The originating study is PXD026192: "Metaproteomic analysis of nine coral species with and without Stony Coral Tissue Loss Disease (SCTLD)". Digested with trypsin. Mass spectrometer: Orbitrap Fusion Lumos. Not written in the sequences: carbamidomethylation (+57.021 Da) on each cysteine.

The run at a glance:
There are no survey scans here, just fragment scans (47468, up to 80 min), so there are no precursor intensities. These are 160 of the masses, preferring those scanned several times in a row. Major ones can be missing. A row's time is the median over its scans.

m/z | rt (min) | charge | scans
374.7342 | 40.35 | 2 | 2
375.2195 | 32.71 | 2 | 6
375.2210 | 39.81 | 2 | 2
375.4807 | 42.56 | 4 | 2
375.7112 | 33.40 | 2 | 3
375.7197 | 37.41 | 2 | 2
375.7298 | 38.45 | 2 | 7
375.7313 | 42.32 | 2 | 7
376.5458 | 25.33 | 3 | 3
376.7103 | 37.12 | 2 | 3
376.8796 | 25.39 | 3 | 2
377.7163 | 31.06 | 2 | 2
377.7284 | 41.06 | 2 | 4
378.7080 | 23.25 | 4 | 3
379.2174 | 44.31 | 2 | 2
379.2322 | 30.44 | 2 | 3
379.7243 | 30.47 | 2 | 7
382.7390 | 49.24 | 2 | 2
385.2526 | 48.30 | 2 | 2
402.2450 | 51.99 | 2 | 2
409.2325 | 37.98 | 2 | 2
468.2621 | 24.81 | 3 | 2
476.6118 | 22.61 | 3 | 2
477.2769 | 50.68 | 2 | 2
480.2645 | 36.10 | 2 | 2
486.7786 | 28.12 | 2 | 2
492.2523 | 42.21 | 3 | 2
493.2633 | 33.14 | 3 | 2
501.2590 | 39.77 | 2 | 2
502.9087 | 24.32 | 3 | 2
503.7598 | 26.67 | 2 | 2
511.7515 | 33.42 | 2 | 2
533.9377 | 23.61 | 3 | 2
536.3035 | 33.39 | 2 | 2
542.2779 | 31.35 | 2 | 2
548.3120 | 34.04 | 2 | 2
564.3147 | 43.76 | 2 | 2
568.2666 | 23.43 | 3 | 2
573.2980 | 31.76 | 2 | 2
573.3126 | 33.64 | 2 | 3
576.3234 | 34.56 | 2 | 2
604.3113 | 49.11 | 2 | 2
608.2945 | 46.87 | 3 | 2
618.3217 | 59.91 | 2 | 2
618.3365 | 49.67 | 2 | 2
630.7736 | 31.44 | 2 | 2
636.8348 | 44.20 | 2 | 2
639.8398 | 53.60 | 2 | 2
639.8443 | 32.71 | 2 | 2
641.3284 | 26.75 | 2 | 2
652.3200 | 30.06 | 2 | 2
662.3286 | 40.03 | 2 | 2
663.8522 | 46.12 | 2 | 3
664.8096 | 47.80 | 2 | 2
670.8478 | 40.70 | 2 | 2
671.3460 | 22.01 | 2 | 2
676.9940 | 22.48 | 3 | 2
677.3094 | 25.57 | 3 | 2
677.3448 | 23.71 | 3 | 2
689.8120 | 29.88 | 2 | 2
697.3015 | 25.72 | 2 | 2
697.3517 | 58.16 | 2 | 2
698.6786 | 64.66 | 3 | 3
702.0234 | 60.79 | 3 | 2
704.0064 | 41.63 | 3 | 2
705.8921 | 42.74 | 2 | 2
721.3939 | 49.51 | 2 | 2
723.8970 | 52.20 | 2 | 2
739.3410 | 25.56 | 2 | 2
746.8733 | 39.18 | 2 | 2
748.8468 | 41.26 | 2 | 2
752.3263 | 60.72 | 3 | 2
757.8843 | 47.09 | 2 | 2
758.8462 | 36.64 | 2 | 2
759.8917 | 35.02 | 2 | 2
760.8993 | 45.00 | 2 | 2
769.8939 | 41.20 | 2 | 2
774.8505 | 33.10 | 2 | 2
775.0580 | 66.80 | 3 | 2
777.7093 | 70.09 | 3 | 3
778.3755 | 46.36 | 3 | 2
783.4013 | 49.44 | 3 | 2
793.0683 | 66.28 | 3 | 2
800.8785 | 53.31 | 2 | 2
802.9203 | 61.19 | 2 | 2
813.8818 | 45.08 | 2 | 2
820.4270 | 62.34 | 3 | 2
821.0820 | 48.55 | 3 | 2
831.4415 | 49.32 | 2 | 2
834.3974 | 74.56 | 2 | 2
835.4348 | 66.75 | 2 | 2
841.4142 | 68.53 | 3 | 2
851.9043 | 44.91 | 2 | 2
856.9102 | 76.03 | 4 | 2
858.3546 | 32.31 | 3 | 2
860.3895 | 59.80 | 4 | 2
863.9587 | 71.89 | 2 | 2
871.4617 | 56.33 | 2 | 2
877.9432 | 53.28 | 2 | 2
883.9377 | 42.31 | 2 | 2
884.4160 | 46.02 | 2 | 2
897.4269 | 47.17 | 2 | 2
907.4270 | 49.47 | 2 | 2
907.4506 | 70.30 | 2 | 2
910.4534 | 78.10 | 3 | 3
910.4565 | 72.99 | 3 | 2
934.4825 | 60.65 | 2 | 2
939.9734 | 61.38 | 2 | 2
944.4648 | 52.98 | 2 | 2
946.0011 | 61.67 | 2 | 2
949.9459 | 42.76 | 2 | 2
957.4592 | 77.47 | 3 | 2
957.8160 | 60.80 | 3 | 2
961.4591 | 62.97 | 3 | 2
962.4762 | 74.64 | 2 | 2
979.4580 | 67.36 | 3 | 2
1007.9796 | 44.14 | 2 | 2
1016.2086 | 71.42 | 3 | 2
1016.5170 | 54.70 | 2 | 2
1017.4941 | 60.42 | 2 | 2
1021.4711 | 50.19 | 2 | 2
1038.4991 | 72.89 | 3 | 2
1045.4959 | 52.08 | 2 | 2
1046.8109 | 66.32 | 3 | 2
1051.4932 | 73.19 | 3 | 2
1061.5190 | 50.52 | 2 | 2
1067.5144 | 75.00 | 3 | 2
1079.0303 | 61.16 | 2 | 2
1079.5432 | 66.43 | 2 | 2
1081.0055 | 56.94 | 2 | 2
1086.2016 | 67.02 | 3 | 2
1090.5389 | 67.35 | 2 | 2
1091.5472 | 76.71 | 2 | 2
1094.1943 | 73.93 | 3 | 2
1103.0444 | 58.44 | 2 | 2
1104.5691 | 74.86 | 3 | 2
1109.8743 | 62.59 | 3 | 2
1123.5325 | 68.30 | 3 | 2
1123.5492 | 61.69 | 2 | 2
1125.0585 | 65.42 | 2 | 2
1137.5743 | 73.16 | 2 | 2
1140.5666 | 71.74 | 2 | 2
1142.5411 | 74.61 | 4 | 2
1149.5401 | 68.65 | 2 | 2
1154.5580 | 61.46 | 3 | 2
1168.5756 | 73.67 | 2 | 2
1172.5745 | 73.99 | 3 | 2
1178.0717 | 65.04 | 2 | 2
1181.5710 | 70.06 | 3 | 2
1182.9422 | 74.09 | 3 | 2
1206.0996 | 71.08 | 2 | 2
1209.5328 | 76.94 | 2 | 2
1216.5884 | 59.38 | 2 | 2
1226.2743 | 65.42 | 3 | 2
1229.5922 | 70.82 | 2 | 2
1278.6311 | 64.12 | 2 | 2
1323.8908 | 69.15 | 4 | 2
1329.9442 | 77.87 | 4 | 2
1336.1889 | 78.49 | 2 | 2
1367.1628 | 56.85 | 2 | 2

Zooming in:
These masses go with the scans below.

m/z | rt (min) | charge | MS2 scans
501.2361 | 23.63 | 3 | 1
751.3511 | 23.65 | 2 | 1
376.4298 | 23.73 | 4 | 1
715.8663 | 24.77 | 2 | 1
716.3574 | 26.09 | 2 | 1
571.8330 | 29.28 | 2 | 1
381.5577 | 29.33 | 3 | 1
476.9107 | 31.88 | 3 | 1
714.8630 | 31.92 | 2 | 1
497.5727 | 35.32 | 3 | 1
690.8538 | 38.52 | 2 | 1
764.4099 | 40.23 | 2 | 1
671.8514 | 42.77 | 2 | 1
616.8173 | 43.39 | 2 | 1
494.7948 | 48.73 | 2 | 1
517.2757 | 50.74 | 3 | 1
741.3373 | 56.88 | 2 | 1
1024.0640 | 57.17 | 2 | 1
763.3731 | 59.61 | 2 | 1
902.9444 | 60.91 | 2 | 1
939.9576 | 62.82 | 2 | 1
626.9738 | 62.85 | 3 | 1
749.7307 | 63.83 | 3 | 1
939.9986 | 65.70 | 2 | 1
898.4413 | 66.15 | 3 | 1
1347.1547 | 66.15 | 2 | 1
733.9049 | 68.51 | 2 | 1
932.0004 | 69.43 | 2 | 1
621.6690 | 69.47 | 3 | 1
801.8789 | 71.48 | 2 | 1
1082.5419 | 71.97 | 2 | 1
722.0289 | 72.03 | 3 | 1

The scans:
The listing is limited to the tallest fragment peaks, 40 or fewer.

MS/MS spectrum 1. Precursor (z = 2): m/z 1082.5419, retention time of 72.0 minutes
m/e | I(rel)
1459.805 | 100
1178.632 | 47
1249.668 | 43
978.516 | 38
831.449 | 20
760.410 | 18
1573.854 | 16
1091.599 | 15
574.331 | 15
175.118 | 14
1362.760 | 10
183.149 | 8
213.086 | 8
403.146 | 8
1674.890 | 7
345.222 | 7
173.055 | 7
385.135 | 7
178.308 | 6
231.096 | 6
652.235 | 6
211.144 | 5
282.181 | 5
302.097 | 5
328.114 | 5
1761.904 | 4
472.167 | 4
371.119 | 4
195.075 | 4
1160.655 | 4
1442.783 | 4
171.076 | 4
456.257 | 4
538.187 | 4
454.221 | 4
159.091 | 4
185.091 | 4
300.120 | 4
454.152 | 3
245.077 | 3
Fragment assignments: W immonium = 159.091; b2 = 173.055; y1 = 175.118; PI-CO internal = 183.149; PI internal = 211.144; ET-H2O internal = 213.086; ET internal = 231.096; N[Deamidated]E internal = 245.077; PIA internal = 282.181; b3 = 302.097; y3 = 345.222; b4-H2O = 385.135; b4 = 403.146; y4-NH3 = 456.257; b5-H2O = 472.167; y5 = 574.331; y6 = 760.410; y7 = 831.449; y8 = 978.516; y9 = 1091.599; y10 = 1178.632; y11 = 1249.668; y12 = 1362.760; y13-NH3 = 1442.783; y13 = 1459.805; y14 = 1573.854; y15 = 1674.890; y16 = 1761.904
Likeliest peptide: GN[Deamidated]ETSTNPIASIFAWTQGLR (confident, 98%)

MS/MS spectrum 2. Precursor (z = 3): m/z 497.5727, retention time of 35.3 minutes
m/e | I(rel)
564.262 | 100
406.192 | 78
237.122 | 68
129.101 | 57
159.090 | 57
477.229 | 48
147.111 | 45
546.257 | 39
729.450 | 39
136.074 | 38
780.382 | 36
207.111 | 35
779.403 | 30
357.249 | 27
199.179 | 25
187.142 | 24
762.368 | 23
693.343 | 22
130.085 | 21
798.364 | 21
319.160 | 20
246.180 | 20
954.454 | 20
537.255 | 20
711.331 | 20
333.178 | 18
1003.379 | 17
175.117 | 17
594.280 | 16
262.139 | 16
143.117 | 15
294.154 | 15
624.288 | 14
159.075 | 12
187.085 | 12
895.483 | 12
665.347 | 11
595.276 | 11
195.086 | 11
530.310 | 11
Fragment assignments: y1-H2O = 129.101; y1-NH3 = 130.085; y1 = 147.111; SA internal = 159.075; W immonium = 159.090; y4-NH3^2+ = 195.086; y2 = 262.139; VHG internal = 294.154; y3 = 319.160; y4 = 406.192; y5 = 477.229; b5 = 537.255; y11^2+ = 546.257; y6 = 564.262; b6 = 594.280; a7 = 665.347; b7 = 693.343; y7 = 711.331; b8-H2O = 762.368; b8 = 780.382; y8 = 798.364; y10 = 954.454
Likeliest peptide: GGWVHGVSFSASGN[Deamidated]K (confident, 99%)

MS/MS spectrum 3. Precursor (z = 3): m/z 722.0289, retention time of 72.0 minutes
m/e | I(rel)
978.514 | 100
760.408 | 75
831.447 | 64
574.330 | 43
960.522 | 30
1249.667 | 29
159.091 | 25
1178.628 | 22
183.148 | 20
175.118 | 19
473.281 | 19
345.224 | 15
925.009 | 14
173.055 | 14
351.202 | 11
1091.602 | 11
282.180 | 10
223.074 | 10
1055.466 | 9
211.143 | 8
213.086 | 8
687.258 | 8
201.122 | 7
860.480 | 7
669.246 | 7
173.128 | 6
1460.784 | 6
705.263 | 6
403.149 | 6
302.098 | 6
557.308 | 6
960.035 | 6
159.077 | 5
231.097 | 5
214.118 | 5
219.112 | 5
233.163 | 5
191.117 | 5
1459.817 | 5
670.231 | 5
The same neutral mass as scan 1, in a different charge state and at about the same time. Shared peaks include that scan's y3, y5, y6, y7, y8, y9, y10 and y11.
Fragment assignments: AS internal = 159.077; W immonium = 159.091; b2 = 173.055; SI-CO internal = 173.128; y1 = 175.118; PI-CO internal = 183.148; FA-CO internal = 191.117; SI internal = 201.122; PI internal = 211.143; ET-H2O internal = 213.086; FA internal = 219.112; ET internal = 231.097; PIA internal = 282.180; b3 = 302.098; y3 = 345.224; b4 = 403.149; y4 = 473.281; y5-NH3 = 557.308; y5 = 574.330; b7-H2O = 687.258; b7 = 705.263; y6 = 760.408; y7 = 831.447; y8 = 978.514; b11-H2O = 1055.466; y9 = 1091.602; y10 = 1178.628; y11 = 1249.667
Likeliest peptide: GN[Deamidated]ETSTNPIASIFAWTQGLR (fairly confident, 95%)

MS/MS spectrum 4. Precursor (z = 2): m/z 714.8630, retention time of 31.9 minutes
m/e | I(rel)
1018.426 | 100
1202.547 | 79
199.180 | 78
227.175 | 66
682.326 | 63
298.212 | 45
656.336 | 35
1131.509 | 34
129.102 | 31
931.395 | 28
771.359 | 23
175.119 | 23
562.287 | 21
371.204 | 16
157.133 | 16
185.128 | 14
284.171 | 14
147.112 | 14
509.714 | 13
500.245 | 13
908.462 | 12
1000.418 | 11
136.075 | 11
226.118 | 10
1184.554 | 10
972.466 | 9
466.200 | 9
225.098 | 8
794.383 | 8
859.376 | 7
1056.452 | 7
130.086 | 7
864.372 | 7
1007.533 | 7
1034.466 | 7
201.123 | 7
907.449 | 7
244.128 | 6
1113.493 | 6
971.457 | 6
Fragment assignments: y1-H2O = 129.102; y1-NH3 = 130.086; y1 = 147.112; IA-CO internal = 157.133; IA internal = 185.128; a2 = 199.180; LS internal = 201.123; SH internal = 225.098; b2 = 227.175; y2 = 284.171; b3 = 298.212; y3 = 371.204; y8^2+ = 466.200; y4 = 500.245; y9^2+ = 509.714; y6 = 656.336; y7 = 771.359; y8 = 931.395; y9-H2O = 1000.418; y9 = 1018.426; y10-H2O = 1113.493; y10 = 1131.509; y11 = 1202.547
Likeliest peptide: LIALSCDGVESHK (confident, 99%)

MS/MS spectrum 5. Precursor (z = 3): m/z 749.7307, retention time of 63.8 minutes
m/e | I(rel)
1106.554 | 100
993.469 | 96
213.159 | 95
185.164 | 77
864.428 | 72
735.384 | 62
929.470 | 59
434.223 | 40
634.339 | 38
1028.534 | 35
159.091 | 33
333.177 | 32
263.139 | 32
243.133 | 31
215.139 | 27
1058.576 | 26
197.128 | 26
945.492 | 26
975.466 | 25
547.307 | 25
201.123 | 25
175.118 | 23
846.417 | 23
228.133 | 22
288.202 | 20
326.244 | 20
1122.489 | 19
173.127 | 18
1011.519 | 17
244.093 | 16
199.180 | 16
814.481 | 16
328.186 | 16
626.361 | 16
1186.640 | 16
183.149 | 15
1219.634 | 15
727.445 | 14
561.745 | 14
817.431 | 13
Fragment assignments: nothing assigned
Likeliest peptide: unassigned

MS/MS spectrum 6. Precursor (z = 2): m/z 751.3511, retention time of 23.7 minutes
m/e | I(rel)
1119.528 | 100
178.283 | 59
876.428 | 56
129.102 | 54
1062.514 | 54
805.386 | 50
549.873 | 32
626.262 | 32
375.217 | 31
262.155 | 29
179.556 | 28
Fragment assignments: y2 = 262.155; b6 = 626.262; y7 = 805.386; y8 = 876.428; y9 = 1062.514; y10 = 1119.528
Likeliest peptide: ASSHGWAASTFHSR (fairly confident, 90%)

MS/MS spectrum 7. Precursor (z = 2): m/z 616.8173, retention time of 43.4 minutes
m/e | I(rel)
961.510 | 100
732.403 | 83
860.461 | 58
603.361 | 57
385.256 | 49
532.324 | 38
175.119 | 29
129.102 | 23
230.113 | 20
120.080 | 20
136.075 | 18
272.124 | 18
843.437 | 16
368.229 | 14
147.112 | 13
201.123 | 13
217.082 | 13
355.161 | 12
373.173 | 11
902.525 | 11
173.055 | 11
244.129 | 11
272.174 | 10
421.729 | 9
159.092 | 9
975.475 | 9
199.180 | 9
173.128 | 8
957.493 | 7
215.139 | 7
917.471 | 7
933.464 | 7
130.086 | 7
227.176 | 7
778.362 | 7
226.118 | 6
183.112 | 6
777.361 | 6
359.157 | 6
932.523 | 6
Fragment assignments: F immonium = 120.080; b2 = 173.055; VT-CO internal = 173.128; y1 = 175.119; VT-H2O internal = 183.112; VT internal = 201.123; TQ internal = 230.113; a3 = 244.129; b3 = 272.124; b4-H2O = 355.161; TQE internal = 359.157; y3-NH3 = 368.229; b4 = 373.173; y3 = 385.256; y7-H2O^2+ = 421.729; y4 = 532.324; y5 = 603.361; y6 = 732.403; y7-NH3 = 843.437; y7 = 860.461; y8 = 961.510
Likeliest peptide: DGVTQEAFPLR (confident, 99%)

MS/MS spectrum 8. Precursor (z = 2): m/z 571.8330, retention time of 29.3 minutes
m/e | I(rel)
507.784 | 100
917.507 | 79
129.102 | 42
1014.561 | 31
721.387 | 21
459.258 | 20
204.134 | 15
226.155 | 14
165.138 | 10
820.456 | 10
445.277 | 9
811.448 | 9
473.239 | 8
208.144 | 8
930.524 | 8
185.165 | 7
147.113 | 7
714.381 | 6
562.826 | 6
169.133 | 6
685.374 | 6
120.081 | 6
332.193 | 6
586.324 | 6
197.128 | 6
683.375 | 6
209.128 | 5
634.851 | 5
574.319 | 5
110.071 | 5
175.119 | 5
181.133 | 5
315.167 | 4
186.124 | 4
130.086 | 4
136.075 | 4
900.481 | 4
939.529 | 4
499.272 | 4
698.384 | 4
Fragment assignments: F immonium = 120.081; y1-H2O = 129.102; y1-NH3 = 130.086; y1 = 147.113; PV-CO internal = 169.133; y2-H2O = 186.124; PV internal = 197.128; y2 = 204.134; b2-H2O = 208.144; b2-NH3 = 209.128; b2 = 226.155; y3-NH3 = 315.167; y3 = 332.193; y4 = 445.277; y8^2+ = 459.258; PVFE internal = 473.239; y9-NH3^2+ = 499.272; y9^2+ = 507.784; parent-H2O^2+ = 562.826; y5 = 574.319; PVFEL internal = 586.324; PPVFEL internal = 683.375; b6 = 698.384; PVFELQ internal = 714.381; y6 = 721.387; y7 = 820.456; y8-NH3 = 900.481; y8 = 917.507; b8 = 939.529; y9 = 1014.561
Likeliest peptide: KPPVFELQGK (confident, 99%)

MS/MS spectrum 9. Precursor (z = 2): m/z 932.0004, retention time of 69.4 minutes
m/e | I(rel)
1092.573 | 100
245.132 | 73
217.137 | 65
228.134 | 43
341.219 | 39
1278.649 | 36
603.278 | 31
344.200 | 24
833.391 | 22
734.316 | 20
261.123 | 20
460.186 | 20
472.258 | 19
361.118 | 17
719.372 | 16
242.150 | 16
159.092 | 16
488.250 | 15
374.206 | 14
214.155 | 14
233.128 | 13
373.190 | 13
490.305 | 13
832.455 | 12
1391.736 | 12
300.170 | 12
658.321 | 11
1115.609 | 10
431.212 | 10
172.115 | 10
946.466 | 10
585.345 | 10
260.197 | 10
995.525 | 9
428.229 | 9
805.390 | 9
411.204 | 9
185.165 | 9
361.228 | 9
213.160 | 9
Fragment assignments: nothing assigned
Likeliest peptide: no peptide assigned

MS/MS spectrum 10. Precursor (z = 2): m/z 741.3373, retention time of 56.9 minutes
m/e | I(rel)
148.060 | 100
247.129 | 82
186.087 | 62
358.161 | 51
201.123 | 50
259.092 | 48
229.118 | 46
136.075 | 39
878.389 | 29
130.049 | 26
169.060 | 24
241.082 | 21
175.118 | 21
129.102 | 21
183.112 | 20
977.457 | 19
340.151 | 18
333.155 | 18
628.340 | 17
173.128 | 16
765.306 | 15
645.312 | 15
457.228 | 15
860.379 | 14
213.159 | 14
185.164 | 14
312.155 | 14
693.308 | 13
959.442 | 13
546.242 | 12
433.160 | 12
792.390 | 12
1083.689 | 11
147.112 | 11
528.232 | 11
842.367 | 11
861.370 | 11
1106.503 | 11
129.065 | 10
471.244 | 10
Fragment assignments: y1-H2O = 130.049; y1 = 148.060; b2-NH3 = 169.060; LV-CO internal = 185.164; b2 = 186.087; LV internal = 213.159; y2-H2O = 229.118; EE-H2O internal = 241.082; y2 = 247.129; EE internal = 259.092; b3 = 333.155; y3-H2O = 358.161; STDE internal = 433.160; DELV internal = 457.228; ELVE internal = 471.244; b7 = 765.306; b8-H2O = 860.379; b8-NH3 = 861.370; b8 = 878.389; b9-H2O = 959.442; b9 = 977.457; b10 = 1106.503
Likeliest peptide: GQFSTDELVEEVE (confident, 99%)

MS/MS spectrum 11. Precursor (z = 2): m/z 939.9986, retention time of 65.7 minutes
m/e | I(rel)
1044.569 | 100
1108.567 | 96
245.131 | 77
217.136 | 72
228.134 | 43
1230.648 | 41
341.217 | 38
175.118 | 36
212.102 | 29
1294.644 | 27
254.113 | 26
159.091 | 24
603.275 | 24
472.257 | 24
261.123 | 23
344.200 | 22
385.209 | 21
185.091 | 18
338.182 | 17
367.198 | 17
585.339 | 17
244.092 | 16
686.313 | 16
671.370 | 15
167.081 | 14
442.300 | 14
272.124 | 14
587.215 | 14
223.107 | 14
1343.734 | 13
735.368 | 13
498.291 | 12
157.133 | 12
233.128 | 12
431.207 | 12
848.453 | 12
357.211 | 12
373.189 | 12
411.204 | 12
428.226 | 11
Fragment assignments: nothing assigned
Likeliest peptide: unknown

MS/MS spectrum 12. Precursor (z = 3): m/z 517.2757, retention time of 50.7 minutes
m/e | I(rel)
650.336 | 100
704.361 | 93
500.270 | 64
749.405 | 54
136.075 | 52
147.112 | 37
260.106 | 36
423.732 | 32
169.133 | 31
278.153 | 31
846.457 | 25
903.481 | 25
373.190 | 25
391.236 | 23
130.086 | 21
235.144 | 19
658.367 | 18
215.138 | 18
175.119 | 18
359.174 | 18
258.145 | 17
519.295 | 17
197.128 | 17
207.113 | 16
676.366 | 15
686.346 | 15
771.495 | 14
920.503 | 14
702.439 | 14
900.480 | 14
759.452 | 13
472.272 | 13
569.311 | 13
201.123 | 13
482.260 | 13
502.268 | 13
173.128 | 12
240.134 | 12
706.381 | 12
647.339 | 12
Fragment assignments: y1-NH3 = 130.086; y1 = 147.112; PV-CO internal = 169.133; PV internal = 197.128; b2-H2O = 240.134; b2 = 258.145; MQ internal = 260.106; y2 = 278.153; VMQ internal = 359.174; MQI internal = 373.190; y3 = 391.236; y7^2+ = 423.732; b4-H2O = 482.260; b4 = 500.270; y4-NH3 = 502.268; y4 = 519.295; PVMQI internal = 569.311; b5 = 647.339; y5 = 650.336; a6 = 676.366; b6-H2O = 686.346; b6 = 704.361; y6 = 749.405; y7 = 846.457; b8 = 900.480; y8 = 903.481
Likeliest peptide: KEEIFGPVMQIMK (confident, 99%)

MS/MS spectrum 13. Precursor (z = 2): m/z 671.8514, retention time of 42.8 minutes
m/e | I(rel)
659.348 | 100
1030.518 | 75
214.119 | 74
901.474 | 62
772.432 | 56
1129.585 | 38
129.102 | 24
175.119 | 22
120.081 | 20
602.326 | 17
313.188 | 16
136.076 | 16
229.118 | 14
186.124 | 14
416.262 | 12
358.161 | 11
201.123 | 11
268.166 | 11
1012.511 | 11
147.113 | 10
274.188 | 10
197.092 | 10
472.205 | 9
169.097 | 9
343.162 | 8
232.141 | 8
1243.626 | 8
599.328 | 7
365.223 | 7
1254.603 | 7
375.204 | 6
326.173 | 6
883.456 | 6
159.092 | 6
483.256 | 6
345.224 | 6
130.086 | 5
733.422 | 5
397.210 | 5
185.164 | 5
Fragment assignments: nothing assigned
Likeliest peptide: none found

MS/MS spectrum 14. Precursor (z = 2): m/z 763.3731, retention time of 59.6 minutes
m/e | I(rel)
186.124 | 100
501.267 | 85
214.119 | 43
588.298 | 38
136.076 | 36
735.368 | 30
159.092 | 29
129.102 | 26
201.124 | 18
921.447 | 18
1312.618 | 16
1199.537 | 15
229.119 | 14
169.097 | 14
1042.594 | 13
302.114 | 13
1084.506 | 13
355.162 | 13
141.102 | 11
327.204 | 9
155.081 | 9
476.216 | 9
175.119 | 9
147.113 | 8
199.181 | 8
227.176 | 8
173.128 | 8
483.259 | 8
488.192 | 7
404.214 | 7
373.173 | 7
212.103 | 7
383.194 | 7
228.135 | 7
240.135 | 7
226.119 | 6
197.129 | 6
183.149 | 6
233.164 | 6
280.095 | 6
Fragment assignments: y1-H2O = 129.102; Y immonium = 136.076; y1 = 147.113; PG internal = 155.081; W immonium = 159.092; a2 = 186.124; LD-CO internal = 201.124; b2 = 214.119; PGA internal = 226.119; LD internal = 229.119; b3 = 327.204; PGAE internal = 355.162; y4 = 404.214; y5-H2O = 483.259; y5 = 501.267; y6 = 588.298; y7 = 735.368; y8 = 921.447; y9 = 1084.506; y10 = 1199.537; y11 = 1312.618
Likeliest peptide: NVLDYWFSPGAEK (confident, 99%)

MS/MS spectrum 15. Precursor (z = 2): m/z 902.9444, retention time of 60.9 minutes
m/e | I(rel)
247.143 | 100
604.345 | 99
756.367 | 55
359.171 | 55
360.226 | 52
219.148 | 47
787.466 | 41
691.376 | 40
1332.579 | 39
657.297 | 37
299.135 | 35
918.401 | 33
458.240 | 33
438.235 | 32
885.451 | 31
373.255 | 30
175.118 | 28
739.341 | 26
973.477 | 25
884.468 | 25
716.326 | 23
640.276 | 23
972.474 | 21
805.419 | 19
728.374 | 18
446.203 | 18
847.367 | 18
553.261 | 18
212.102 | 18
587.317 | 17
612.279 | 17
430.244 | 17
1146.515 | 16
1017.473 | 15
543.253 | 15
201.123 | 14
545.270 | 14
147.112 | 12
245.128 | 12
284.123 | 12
Fragment assignments: y1 = 147.112; a2 = 219.148; b2 = 247.143; b3 = 360.226; y4 = 438.235; y5 = 553.261; y6 = 716.326; y7 = 847.367; y8 = 918.401; y9 = 1017.473; y10 = 1146.515; y12 = 1332.579
Likeliest peptide: VFLLGEEVAMYDGAYK (confident, 99%)

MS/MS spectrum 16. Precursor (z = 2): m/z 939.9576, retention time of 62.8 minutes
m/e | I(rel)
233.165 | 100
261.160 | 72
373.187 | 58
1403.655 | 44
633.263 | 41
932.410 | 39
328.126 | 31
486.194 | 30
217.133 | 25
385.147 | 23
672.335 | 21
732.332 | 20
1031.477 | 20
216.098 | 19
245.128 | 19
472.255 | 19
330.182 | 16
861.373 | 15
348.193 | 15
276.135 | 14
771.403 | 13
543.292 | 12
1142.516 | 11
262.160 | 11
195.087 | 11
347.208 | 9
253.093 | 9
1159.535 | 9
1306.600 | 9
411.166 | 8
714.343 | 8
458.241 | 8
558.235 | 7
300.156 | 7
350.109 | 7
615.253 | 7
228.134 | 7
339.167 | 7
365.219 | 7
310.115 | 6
Fragment assignments: GH internal = 195.087; SQ internal = 216.098; PF-CO internal = 217.133; QV internal = 228.134; a2 = 233.165; PF internal = 245.128; HD internal = 253.093; b2 = 261.160; FQ internal = 276.135; VAE internal = 300.156; y3-H2O = 310.115; y3 = 328.126; b3-H2O = 330.182; b3 = 348.193; QPF internal = 373.187; y4 = 385.147; b4-H2O = 458.241; PFQV internal = 472.255; y5 = 486.194; PFQVA internal = 543.292; y6-H2O = 615.253; y6 = 633.263; PFQVAE internal = 672.335; y7 = 732.332; y8 = 861.373; y9 = 932.410; y10 = 1031.477; y11-NH3 = 1142.516; y11 = 1159.535; y12 = 1306.600; y13 = 1403.655
Likeliest peptide: FLSQPFQVAEVFTGHDG (confident, 99%)

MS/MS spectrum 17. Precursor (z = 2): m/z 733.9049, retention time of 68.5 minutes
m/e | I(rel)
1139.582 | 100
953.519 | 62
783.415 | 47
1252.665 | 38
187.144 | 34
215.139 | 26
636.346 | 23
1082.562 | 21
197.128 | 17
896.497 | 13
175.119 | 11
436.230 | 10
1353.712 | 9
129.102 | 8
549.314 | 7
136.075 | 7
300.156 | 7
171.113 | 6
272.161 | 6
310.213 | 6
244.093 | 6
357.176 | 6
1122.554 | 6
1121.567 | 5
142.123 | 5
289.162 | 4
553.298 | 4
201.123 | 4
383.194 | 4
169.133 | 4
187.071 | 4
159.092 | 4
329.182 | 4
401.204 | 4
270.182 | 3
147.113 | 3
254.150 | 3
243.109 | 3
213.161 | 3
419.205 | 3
Fragment assignments: IG internal = 171.113; y1 = 175.119; GE internal = 187.071; a2 = 187.144; b2-H2O = 197.128; SL internal = 201.123; b2 = 215.139; GEG internal = 244.093; TIG-H2O internal = 254.150; TIG internal = 272.161; y2 = 289.162; IGE internal = 300.156; b3-H2O = 310.213; IGEG internal = 357.176; TIGE internal = 401.204; y3-NH3 = 419.205; y3 = 436.230; y4 = 549.314; b6-H2O = 553.298; y5 = 636.346; y6 = 783.415; y7 = 896.497; y8 = 953.519; y9 = 1082.562; y10-H2O = 1121.567; y10-NH3 = 1122.554; y10 = 1139.582; y11 = 1252.665; y12 = 1353.712
Likeliest peptide: ITIGEGLFSLFNR (confident, 99%)

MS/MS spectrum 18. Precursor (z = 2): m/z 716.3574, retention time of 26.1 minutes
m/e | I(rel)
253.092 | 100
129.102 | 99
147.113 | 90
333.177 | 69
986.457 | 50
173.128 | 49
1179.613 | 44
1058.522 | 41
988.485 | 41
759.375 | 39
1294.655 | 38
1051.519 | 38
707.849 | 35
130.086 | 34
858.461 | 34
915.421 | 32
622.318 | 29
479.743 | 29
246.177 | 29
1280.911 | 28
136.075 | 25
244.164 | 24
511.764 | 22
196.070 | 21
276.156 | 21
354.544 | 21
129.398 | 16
Fragment assignments: y1-H2O = 129.102; y1-NH3 = 130.086; Y immonium = 136.075; y1 = 147.113; b2 = 253.092; y2 = 276.156; y3 = 333.177; parent-NH3^2+ = 707.849; b7 = 915.421; b8 = 986.457; y9 = 1051.519; y10 = 1179.613; y11 = 1294.655
Likeliest peptide: HN[Deamidated]KEEIYAIGEK (confident, 98%)

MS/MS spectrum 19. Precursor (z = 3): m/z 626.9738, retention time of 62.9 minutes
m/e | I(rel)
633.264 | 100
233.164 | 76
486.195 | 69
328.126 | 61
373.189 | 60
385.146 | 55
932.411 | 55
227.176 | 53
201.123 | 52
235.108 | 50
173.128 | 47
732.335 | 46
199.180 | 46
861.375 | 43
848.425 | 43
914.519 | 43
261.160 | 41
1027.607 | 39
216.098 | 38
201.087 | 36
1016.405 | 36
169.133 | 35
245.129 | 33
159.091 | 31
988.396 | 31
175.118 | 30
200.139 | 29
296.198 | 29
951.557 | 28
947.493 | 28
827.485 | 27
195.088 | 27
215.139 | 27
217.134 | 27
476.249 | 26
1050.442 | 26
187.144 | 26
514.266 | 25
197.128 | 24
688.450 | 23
The same neutral mass as scan 16, at another charge and at about the same time. The peaks in common include that scan's b2, y3, y4, y5, y6, y7, y8 and y9.
Fragment assignments: a2 = 233.164; b2 = 261.160; y3 = 328.126; QPF internal = 373.189; y4 = 385.146; b4 = 476.249; y5 = 486.195; y6 = 633.264; y7 = 732.335; b7 = 848.425; y8 = 861.375; y9 = 932.411; b8 = 947.493
Likeliest peptide: FLSQPFQVAEVFTGHDG (confident, 99%)

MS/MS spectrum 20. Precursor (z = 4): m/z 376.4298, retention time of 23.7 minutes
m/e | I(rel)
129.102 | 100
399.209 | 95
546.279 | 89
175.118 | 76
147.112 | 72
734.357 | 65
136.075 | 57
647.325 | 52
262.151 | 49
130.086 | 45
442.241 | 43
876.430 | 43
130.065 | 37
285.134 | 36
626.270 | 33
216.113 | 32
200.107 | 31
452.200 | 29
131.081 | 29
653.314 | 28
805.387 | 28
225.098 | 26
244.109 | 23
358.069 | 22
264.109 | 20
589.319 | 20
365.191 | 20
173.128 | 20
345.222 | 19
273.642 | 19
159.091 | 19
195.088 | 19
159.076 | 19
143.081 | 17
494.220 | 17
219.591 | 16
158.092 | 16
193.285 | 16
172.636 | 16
Fragment assignments: a2 = 131.081; AA internal = 143.081; y1-NH3 = 158.092; b2 = 159.076; W immonium = 159.091; y1 = 175.118; HG internal = 195.088; y3^2+ = 200.107; GW-CO internal = 216.113; SH internal = 225.098; GW internal = 244.109; y2 = 262.151; y4^2+ = 273.642; FH internal = 285.134; y3 = 399.209; HGWA internal = 452.200; y4 = 546.279; b6 = 626.270; y5 = 647.325; y6 = 734.357; y7 = 805.387; y8 = 876.430
Likeliest peptide: ASSHGWAASTFHSR selected as M+1 (confident, 99%)

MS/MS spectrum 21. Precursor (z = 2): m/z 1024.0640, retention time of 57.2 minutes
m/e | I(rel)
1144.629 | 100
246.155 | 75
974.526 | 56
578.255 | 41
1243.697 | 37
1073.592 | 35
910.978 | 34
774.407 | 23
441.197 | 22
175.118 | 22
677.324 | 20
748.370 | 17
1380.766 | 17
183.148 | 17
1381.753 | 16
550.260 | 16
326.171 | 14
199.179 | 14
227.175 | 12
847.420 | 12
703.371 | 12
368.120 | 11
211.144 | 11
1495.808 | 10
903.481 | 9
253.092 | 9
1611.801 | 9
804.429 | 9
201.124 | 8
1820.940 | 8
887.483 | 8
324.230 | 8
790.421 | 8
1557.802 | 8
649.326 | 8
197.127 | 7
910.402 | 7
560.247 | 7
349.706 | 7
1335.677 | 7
Fragment assignments: y1 = 175.118; LP-CO internal = 183.148; a2 = 199.179; SI internal = 201.124; LP internal = 211.144; b2 = 227.175; y2 = 246.155; DH internal = 253.092; b3 = 324.230; PID internal = 326.171; DDH internal = 368.120; PIDD internal = 441.197; PIDDH internal = 578.255; PIDDHV internal = 677.324; y7 = 703.371; y8 = 774.407; b7 = 804.429; y9 = 887.483; b8 = 903.481; y18^2+ = 910.978; b9 = 974.526; b10 = 1073.592; y12 = 1144.629; y13 = 1243.697; y14 = 1380.766; y18 = 1820.940
Likeliest peptide: ILPIDDHVAVSIAGLTADAR (confident, 99%)

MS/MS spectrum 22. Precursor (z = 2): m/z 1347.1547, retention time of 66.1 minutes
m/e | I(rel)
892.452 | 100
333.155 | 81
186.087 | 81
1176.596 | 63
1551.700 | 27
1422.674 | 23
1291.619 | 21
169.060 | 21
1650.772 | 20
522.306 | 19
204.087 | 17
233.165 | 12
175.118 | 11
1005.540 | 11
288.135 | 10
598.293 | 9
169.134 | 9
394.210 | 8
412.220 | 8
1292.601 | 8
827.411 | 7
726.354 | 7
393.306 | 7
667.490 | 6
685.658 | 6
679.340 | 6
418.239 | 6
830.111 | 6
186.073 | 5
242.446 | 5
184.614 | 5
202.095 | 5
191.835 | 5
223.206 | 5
Fragment assignments: b2-NH3 = 169.060; y1 = 175.118; b2 = 186.087; TW internal = 288.135; b3 = 333.155; NIPS internal = 412.220; y3-NH3 = 418.239; y4 = 522.306; PVGGTW internal = 598.293; y8 = 892.452; y9 = 1005.540; y11 = 1176.596; y12 = 1291.619; y13 = 1422.674; y14 = 1551.700; y15 = 1650.772
Likeliest peptide: GQFIPVGGTWVEMDGNIPSGESFIR (fairly confident, 90%)

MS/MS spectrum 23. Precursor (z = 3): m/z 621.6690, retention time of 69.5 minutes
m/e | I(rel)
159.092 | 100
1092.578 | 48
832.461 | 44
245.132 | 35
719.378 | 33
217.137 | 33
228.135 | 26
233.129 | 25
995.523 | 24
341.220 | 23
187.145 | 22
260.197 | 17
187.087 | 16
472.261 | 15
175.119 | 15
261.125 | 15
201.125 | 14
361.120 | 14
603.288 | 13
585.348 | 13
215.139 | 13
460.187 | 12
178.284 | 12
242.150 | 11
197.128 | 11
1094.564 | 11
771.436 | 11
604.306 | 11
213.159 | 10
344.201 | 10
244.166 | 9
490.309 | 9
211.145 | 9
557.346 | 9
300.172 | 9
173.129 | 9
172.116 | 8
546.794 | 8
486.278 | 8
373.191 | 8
Fragment assignments: nothing assigned
Likeliest peptide: unknown

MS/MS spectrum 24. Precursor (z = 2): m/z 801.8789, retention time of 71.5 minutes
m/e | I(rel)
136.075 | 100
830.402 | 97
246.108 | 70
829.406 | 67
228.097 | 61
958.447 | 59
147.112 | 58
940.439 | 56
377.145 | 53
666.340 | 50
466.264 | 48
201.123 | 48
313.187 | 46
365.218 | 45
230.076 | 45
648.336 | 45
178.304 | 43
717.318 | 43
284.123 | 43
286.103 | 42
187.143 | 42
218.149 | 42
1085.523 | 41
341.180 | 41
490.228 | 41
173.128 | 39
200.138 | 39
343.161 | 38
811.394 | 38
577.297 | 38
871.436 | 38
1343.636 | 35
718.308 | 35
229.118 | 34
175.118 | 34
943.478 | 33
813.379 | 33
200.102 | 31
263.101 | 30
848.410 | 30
Fragment assignments: Y immonium = 136.075; y1 = 147.112; y6 = 871.436; y8 = 1085.523
Likeliest peptide: MDGTLDVWDYLFK (fairly confident, 90%)

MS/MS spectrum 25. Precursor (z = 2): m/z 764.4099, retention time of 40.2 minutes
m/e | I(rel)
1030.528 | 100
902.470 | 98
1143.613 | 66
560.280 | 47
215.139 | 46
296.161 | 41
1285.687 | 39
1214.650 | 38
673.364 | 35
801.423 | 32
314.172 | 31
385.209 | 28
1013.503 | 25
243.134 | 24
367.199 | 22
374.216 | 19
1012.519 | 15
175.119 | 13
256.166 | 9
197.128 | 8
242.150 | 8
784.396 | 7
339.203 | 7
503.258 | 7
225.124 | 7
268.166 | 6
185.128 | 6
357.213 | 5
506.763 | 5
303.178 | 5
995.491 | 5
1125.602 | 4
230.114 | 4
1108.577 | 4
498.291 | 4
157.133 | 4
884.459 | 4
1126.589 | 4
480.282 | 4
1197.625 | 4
Fragment assignments: LA-CO internal = 157.133; y1 = 175.119; LA internal = 185.128; a2 = 215.139; b2-H2O = 225.124; QL internal = 242.150; b2 = 243.134; LAA internal = 256.166; b3-H2O = 296.161; b3 = 314.172; a4 = 357.213; b4-H2O = 367.199; b4 = 385.209; y7-H2O = 884.459; y7 = 902.470; y9-H2O = 1125.602; y9-NH3 = 1126.589; y9 = 1143.613; b11 = 1197.625; y10 = 1214.650; y11 = 1285.687
Likeliest peptide: ELAAQLNEEAKRR (tentative, 45%); ELAALQNEEAKRR (doubtful, 25%); other (doubtful, 30%)
Two adjacent residues could be the other way round.

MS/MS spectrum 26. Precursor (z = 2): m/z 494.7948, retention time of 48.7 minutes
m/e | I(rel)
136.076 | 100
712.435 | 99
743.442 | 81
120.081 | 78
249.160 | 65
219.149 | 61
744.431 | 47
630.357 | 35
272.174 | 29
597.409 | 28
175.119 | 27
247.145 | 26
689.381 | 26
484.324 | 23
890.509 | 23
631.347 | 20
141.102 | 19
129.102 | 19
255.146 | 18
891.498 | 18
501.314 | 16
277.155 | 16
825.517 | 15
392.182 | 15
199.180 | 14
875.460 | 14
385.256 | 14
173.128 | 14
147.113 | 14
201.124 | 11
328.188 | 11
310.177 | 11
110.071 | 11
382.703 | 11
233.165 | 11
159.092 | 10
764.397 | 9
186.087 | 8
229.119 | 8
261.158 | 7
Fragment assignments: Y immonium = 136.076; y1 = 175.119; LD-CO internal = 201.124; LD internal = 229.119; a2 = 249.160; y2-NH3 = 255.146; y2 = 272.174; b2 = 277.155; DLV internal = 328.188; y3 = 385.256; b3 = 392.182; y4 = 484.324; y5 = 597.409; y6 = 712.435; y7 = 825.517
Likeliest peptide: YLDLVIPR (confident, 99%)

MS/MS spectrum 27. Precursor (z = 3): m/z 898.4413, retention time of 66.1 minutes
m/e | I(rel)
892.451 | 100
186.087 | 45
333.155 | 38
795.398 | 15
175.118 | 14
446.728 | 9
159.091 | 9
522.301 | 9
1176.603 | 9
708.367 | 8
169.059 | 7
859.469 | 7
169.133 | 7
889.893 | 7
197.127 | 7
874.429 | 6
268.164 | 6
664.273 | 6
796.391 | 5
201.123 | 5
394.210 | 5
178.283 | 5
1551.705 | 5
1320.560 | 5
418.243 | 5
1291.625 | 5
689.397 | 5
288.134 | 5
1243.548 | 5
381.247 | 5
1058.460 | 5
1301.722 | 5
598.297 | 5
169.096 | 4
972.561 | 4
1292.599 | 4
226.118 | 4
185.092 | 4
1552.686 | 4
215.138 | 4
The same neutral mass as scan 22, at another charge and at about the same time. Shared peaks include that scan's b2, b3, y1, y4, y8, y11, y12 and y14.
Fragment assignments: W immonium = 159.091; b2-NH3 = 169.059; PV-CO internal = 169.133; y1 = 175.118; PS internal = 185.092; b2 = 186.087; PV internal = 197.127; TW internal = 288.134; b3 = 333.155; y3-NH3 = 418.243; y8^2+ = 446.728; y4 = 522.301; PVGGTW internal = 598.297; y6 = 708.367; y7 = 795.398; y8 = 892.451; y11 = 1176.603; y12 = 1291.625; y14 = 1551.705
Likeliest peptide: GQFIPVGGTWVEMDGNIPSGESFIR (fairly confident, 90%)

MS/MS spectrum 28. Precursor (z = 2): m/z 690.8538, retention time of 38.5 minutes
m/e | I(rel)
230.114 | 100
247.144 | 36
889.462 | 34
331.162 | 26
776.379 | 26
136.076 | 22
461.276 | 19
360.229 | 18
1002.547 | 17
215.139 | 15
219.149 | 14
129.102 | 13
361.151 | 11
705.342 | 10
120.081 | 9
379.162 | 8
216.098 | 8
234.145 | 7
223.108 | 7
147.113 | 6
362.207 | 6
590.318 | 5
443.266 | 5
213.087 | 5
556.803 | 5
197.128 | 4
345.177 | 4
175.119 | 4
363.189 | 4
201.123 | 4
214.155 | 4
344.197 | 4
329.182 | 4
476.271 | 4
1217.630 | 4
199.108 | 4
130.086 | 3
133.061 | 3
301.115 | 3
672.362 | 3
Fragment assignments: y1-H2O = 129.102; y1-NH3 = 130.086; Y immonium = 136.076; y1 = 147.113; a2 = 223.108; y2 = 234.145; AN[Deamidated]N internal = 301.115; SQI internal = 329.182; y3-H2O = 345.177; b3-H2O = 361.151; y3 = 363.189; b3 = 379.162; y4 = 476.271; y10-H2O^2+ = 556.803; y5 = 590.318; y6 = 705.342; y7 = 776.379; y8 = 889.462; y9 = 1002.547; y11 = 1217.630
Likeliest peptide: YSQILAN[Deamidated]NLESK (fairly confident, 95%)

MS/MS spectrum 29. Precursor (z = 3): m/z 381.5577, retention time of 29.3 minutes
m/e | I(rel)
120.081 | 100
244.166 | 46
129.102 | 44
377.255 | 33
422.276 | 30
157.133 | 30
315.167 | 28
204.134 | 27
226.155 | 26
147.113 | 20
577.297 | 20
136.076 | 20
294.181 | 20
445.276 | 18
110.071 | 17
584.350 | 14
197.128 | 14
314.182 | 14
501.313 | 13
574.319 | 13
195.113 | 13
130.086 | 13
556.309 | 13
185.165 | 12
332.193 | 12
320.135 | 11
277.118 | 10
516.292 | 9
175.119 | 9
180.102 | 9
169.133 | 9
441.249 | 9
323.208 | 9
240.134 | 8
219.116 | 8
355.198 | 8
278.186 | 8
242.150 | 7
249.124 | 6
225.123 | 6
The same neutral mass as scan 8, in a different charge state and at about the same time. Recurring here: that scan's b2, y1, y2, y3, y4 and y5.
Fragment assignments: F immonium = 120.081; y1-H2O = 129.102; y1-NH3 = 130.086; y1 = 147.113; PV-CO internal = 169.133; PP internal = 195.113; PV internal = 197.128; y2 = 204.134; b2 = 226.155; LQ internal = 242.150; FE-CO internal = 249.124; FE internal = 277.118; PPV internal = 294.181; y3-H2O = 314.182; y3-NH3 = 315.167; b3 = 323.208; y3 = 332.193; b4 = 422.276; PPVF internal = 441.249; y4 = 445.276; y5-H2O = 556.309; y5 = 574.319
Likeliest peptide: KPPVFELQGK (confident, 99%)

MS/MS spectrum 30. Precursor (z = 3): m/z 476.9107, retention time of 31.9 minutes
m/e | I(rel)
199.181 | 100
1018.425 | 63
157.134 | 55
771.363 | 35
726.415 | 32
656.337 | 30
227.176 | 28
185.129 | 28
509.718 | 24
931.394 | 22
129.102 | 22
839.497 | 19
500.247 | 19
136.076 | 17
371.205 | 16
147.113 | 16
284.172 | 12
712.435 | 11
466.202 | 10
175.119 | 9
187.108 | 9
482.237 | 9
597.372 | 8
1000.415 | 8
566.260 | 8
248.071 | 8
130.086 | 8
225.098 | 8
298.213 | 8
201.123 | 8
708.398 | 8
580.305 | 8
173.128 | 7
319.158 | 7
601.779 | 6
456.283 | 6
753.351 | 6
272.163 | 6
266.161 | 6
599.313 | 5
The same neutral mass as scan 4, in a different charge state and at about the same time. The peaks in common include that scan's y3, y4, y6, y7, y8, y8^2+, y9 and y9^2+.
Fragment assignments: y1-H2O = 129.102; y1-NH3 = 130.086; y1 = 147.113; IA-CO internal = 157.134; LS-CO internal = 173.128; IA internal = 185.129; a2 = 199.181; LS internal = 201.123; SH internal = 225.098; b2 = 227.176; SC internal = 248.071; y2-H2O = 266.161; ALS internal = 272.163; y2 = 284.172; b3 = 298.213; y3 = 371.205; y8^2+ = 466.202; y4-H2O = 482.237; y4 = 500.247; y9^2+ = 509.718; y10^2+ = 566.260; y5 = 599.313; y11^2+ = 601.779; y6 = 656.337; y7-H2O = 753.351; y7 = 771.363; y8 = 931.394; y9-H2O = 1000.415; y9 = 1018.425
Likeliest peptide: LIALSCDGVESHK (confident, 99%)

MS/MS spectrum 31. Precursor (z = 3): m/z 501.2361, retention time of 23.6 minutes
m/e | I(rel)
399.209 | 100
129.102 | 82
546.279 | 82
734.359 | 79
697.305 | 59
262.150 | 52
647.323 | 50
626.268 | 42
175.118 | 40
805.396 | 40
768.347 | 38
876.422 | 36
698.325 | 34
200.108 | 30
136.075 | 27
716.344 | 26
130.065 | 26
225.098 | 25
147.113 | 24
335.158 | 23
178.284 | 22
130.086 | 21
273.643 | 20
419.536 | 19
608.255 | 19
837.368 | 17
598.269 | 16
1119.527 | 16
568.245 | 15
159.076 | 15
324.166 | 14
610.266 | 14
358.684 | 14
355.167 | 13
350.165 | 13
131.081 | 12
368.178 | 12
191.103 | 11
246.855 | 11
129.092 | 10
The same neutral mass as scan 6, in a different charge state and at about the same time. Recurring here: that scan's b6, y2, y7, y8 and y10.
Fragment assignments: a2 = 131.081; b2 = 159.076; y1 = 175.118; y3-H2O^2+ = 191.103; y3^2+ = 200.108; SH internal = 225.098; y2 = 262.150; y4^2+ = 273.643; y5^2+ = 324.166; y3 = 399.209; y11^3+ = 419.536; y4 = 546.279; a6 = 598.269; b6-H2O = 608.255; b6 = 626.268; y5 = 647.323; b7 = 697.305; y6-H2O = 716.344; y6 = 734.359; b8 = 768.347; y7 = 805.396; b9-H2O = 837.368; y8 = 876.422; y10 = 1119.527
Likeliest peptide: ASSHGWAASTFHSR (confident, 99%)

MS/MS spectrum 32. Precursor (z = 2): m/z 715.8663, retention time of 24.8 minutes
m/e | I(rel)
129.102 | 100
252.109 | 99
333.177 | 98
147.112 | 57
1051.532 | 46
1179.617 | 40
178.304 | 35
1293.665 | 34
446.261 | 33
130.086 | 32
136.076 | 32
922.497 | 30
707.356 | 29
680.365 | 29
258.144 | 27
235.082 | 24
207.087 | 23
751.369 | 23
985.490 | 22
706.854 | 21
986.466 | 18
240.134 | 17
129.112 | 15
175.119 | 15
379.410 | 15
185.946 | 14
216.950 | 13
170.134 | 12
Against scan 18, the neutral mass is about 0.98 Da lighter. Recurring here: scan 18's y1, y3, y9 and y10. Shifted by that mass: that scan's b2 to 252.109, y11 to 1293.665.
Fragment assignments: y1-H2O = 129.102; y1-NH3 = 130.086; Y immonium = 136.076; y1 = 147.112; b2-NH3 = 235.082; b2 = 252.109; y2-H2O = 258.144; y3 = 333.177; y4 = 446.261; y6 = 680.365; parent-H2O^2+ = 706.854; parent-NH3^2+ = 707.356; b6 = 751.369; y8 = 922.497; y9 = 1051.532; y10 = 1179.617; y11 = 1293.665
Likeliest peptide: HNKEEIYAIGEK (confident, 99%)

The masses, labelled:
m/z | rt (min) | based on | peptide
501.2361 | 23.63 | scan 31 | ASSHGWAASTFHSR
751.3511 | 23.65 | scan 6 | ASSHGWAASTFHSR
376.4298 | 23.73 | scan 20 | ASSHGWAASTFHSR selected as M+1
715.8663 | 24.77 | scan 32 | HNKEEIYAIGEK
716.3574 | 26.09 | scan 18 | HN[Deamidated]KEEIYAIGEK
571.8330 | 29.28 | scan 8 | KPPVFELQGK
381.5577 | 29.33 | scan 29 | KPPVFELQGK
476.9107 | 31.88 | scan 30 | LIALSCDGVESHK
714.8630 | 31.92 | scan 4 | LIALSCDGVESHK
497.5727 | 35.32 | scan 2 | GGWVHGVSFSASGN[Deamidated]K
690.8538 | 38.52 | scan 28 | YSQILAN[Deamidated]NLESK
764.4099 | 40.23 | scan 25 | ELAAQLNEEAKRR (only a guess)
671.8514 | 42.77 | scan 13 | unknown
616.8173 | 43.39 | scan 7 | DGVTQEAFPLR
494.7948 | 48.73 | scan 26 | YLDLVIPR
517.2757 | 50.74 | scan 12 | KEEIFGPVMQIMK
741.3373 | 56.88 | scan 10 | GQFSTDELVEEVE
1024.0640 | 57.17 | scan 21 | ILPIDDHVAVSIAGLTADAR
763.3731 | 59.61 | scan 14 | NVLDYWFSPGAEK
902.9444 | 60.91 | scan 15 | VFLLGEEVAMYDGAYK
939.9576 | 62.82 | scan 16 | FLSQPFQVAEVFTGHDG
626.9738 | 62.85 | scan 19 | FLSQPFQVAEVFTGHDG
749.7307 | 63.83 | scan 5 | unknown
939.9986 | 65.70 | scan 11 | unknown
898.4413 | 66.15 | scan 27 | GQFIPVGGTWVEMDGNIPSGESFIR
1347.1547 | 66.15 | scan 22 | GQFIPVGGTWVEMDGNIPSGESFIR
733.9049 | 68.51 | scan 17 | ITIGEGLFSLFNR
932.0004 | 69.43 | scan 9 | unknown
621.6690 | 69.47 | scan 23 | unknown
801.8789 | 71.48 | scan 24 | MDGTLDVWDYLFK
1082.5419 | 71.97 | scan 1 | GN[Deamidated]ETSTNPIASIFAWTQGLR
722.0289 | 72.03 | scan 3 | GN[Deamidated]ETSTNPIASIFAWTQGLR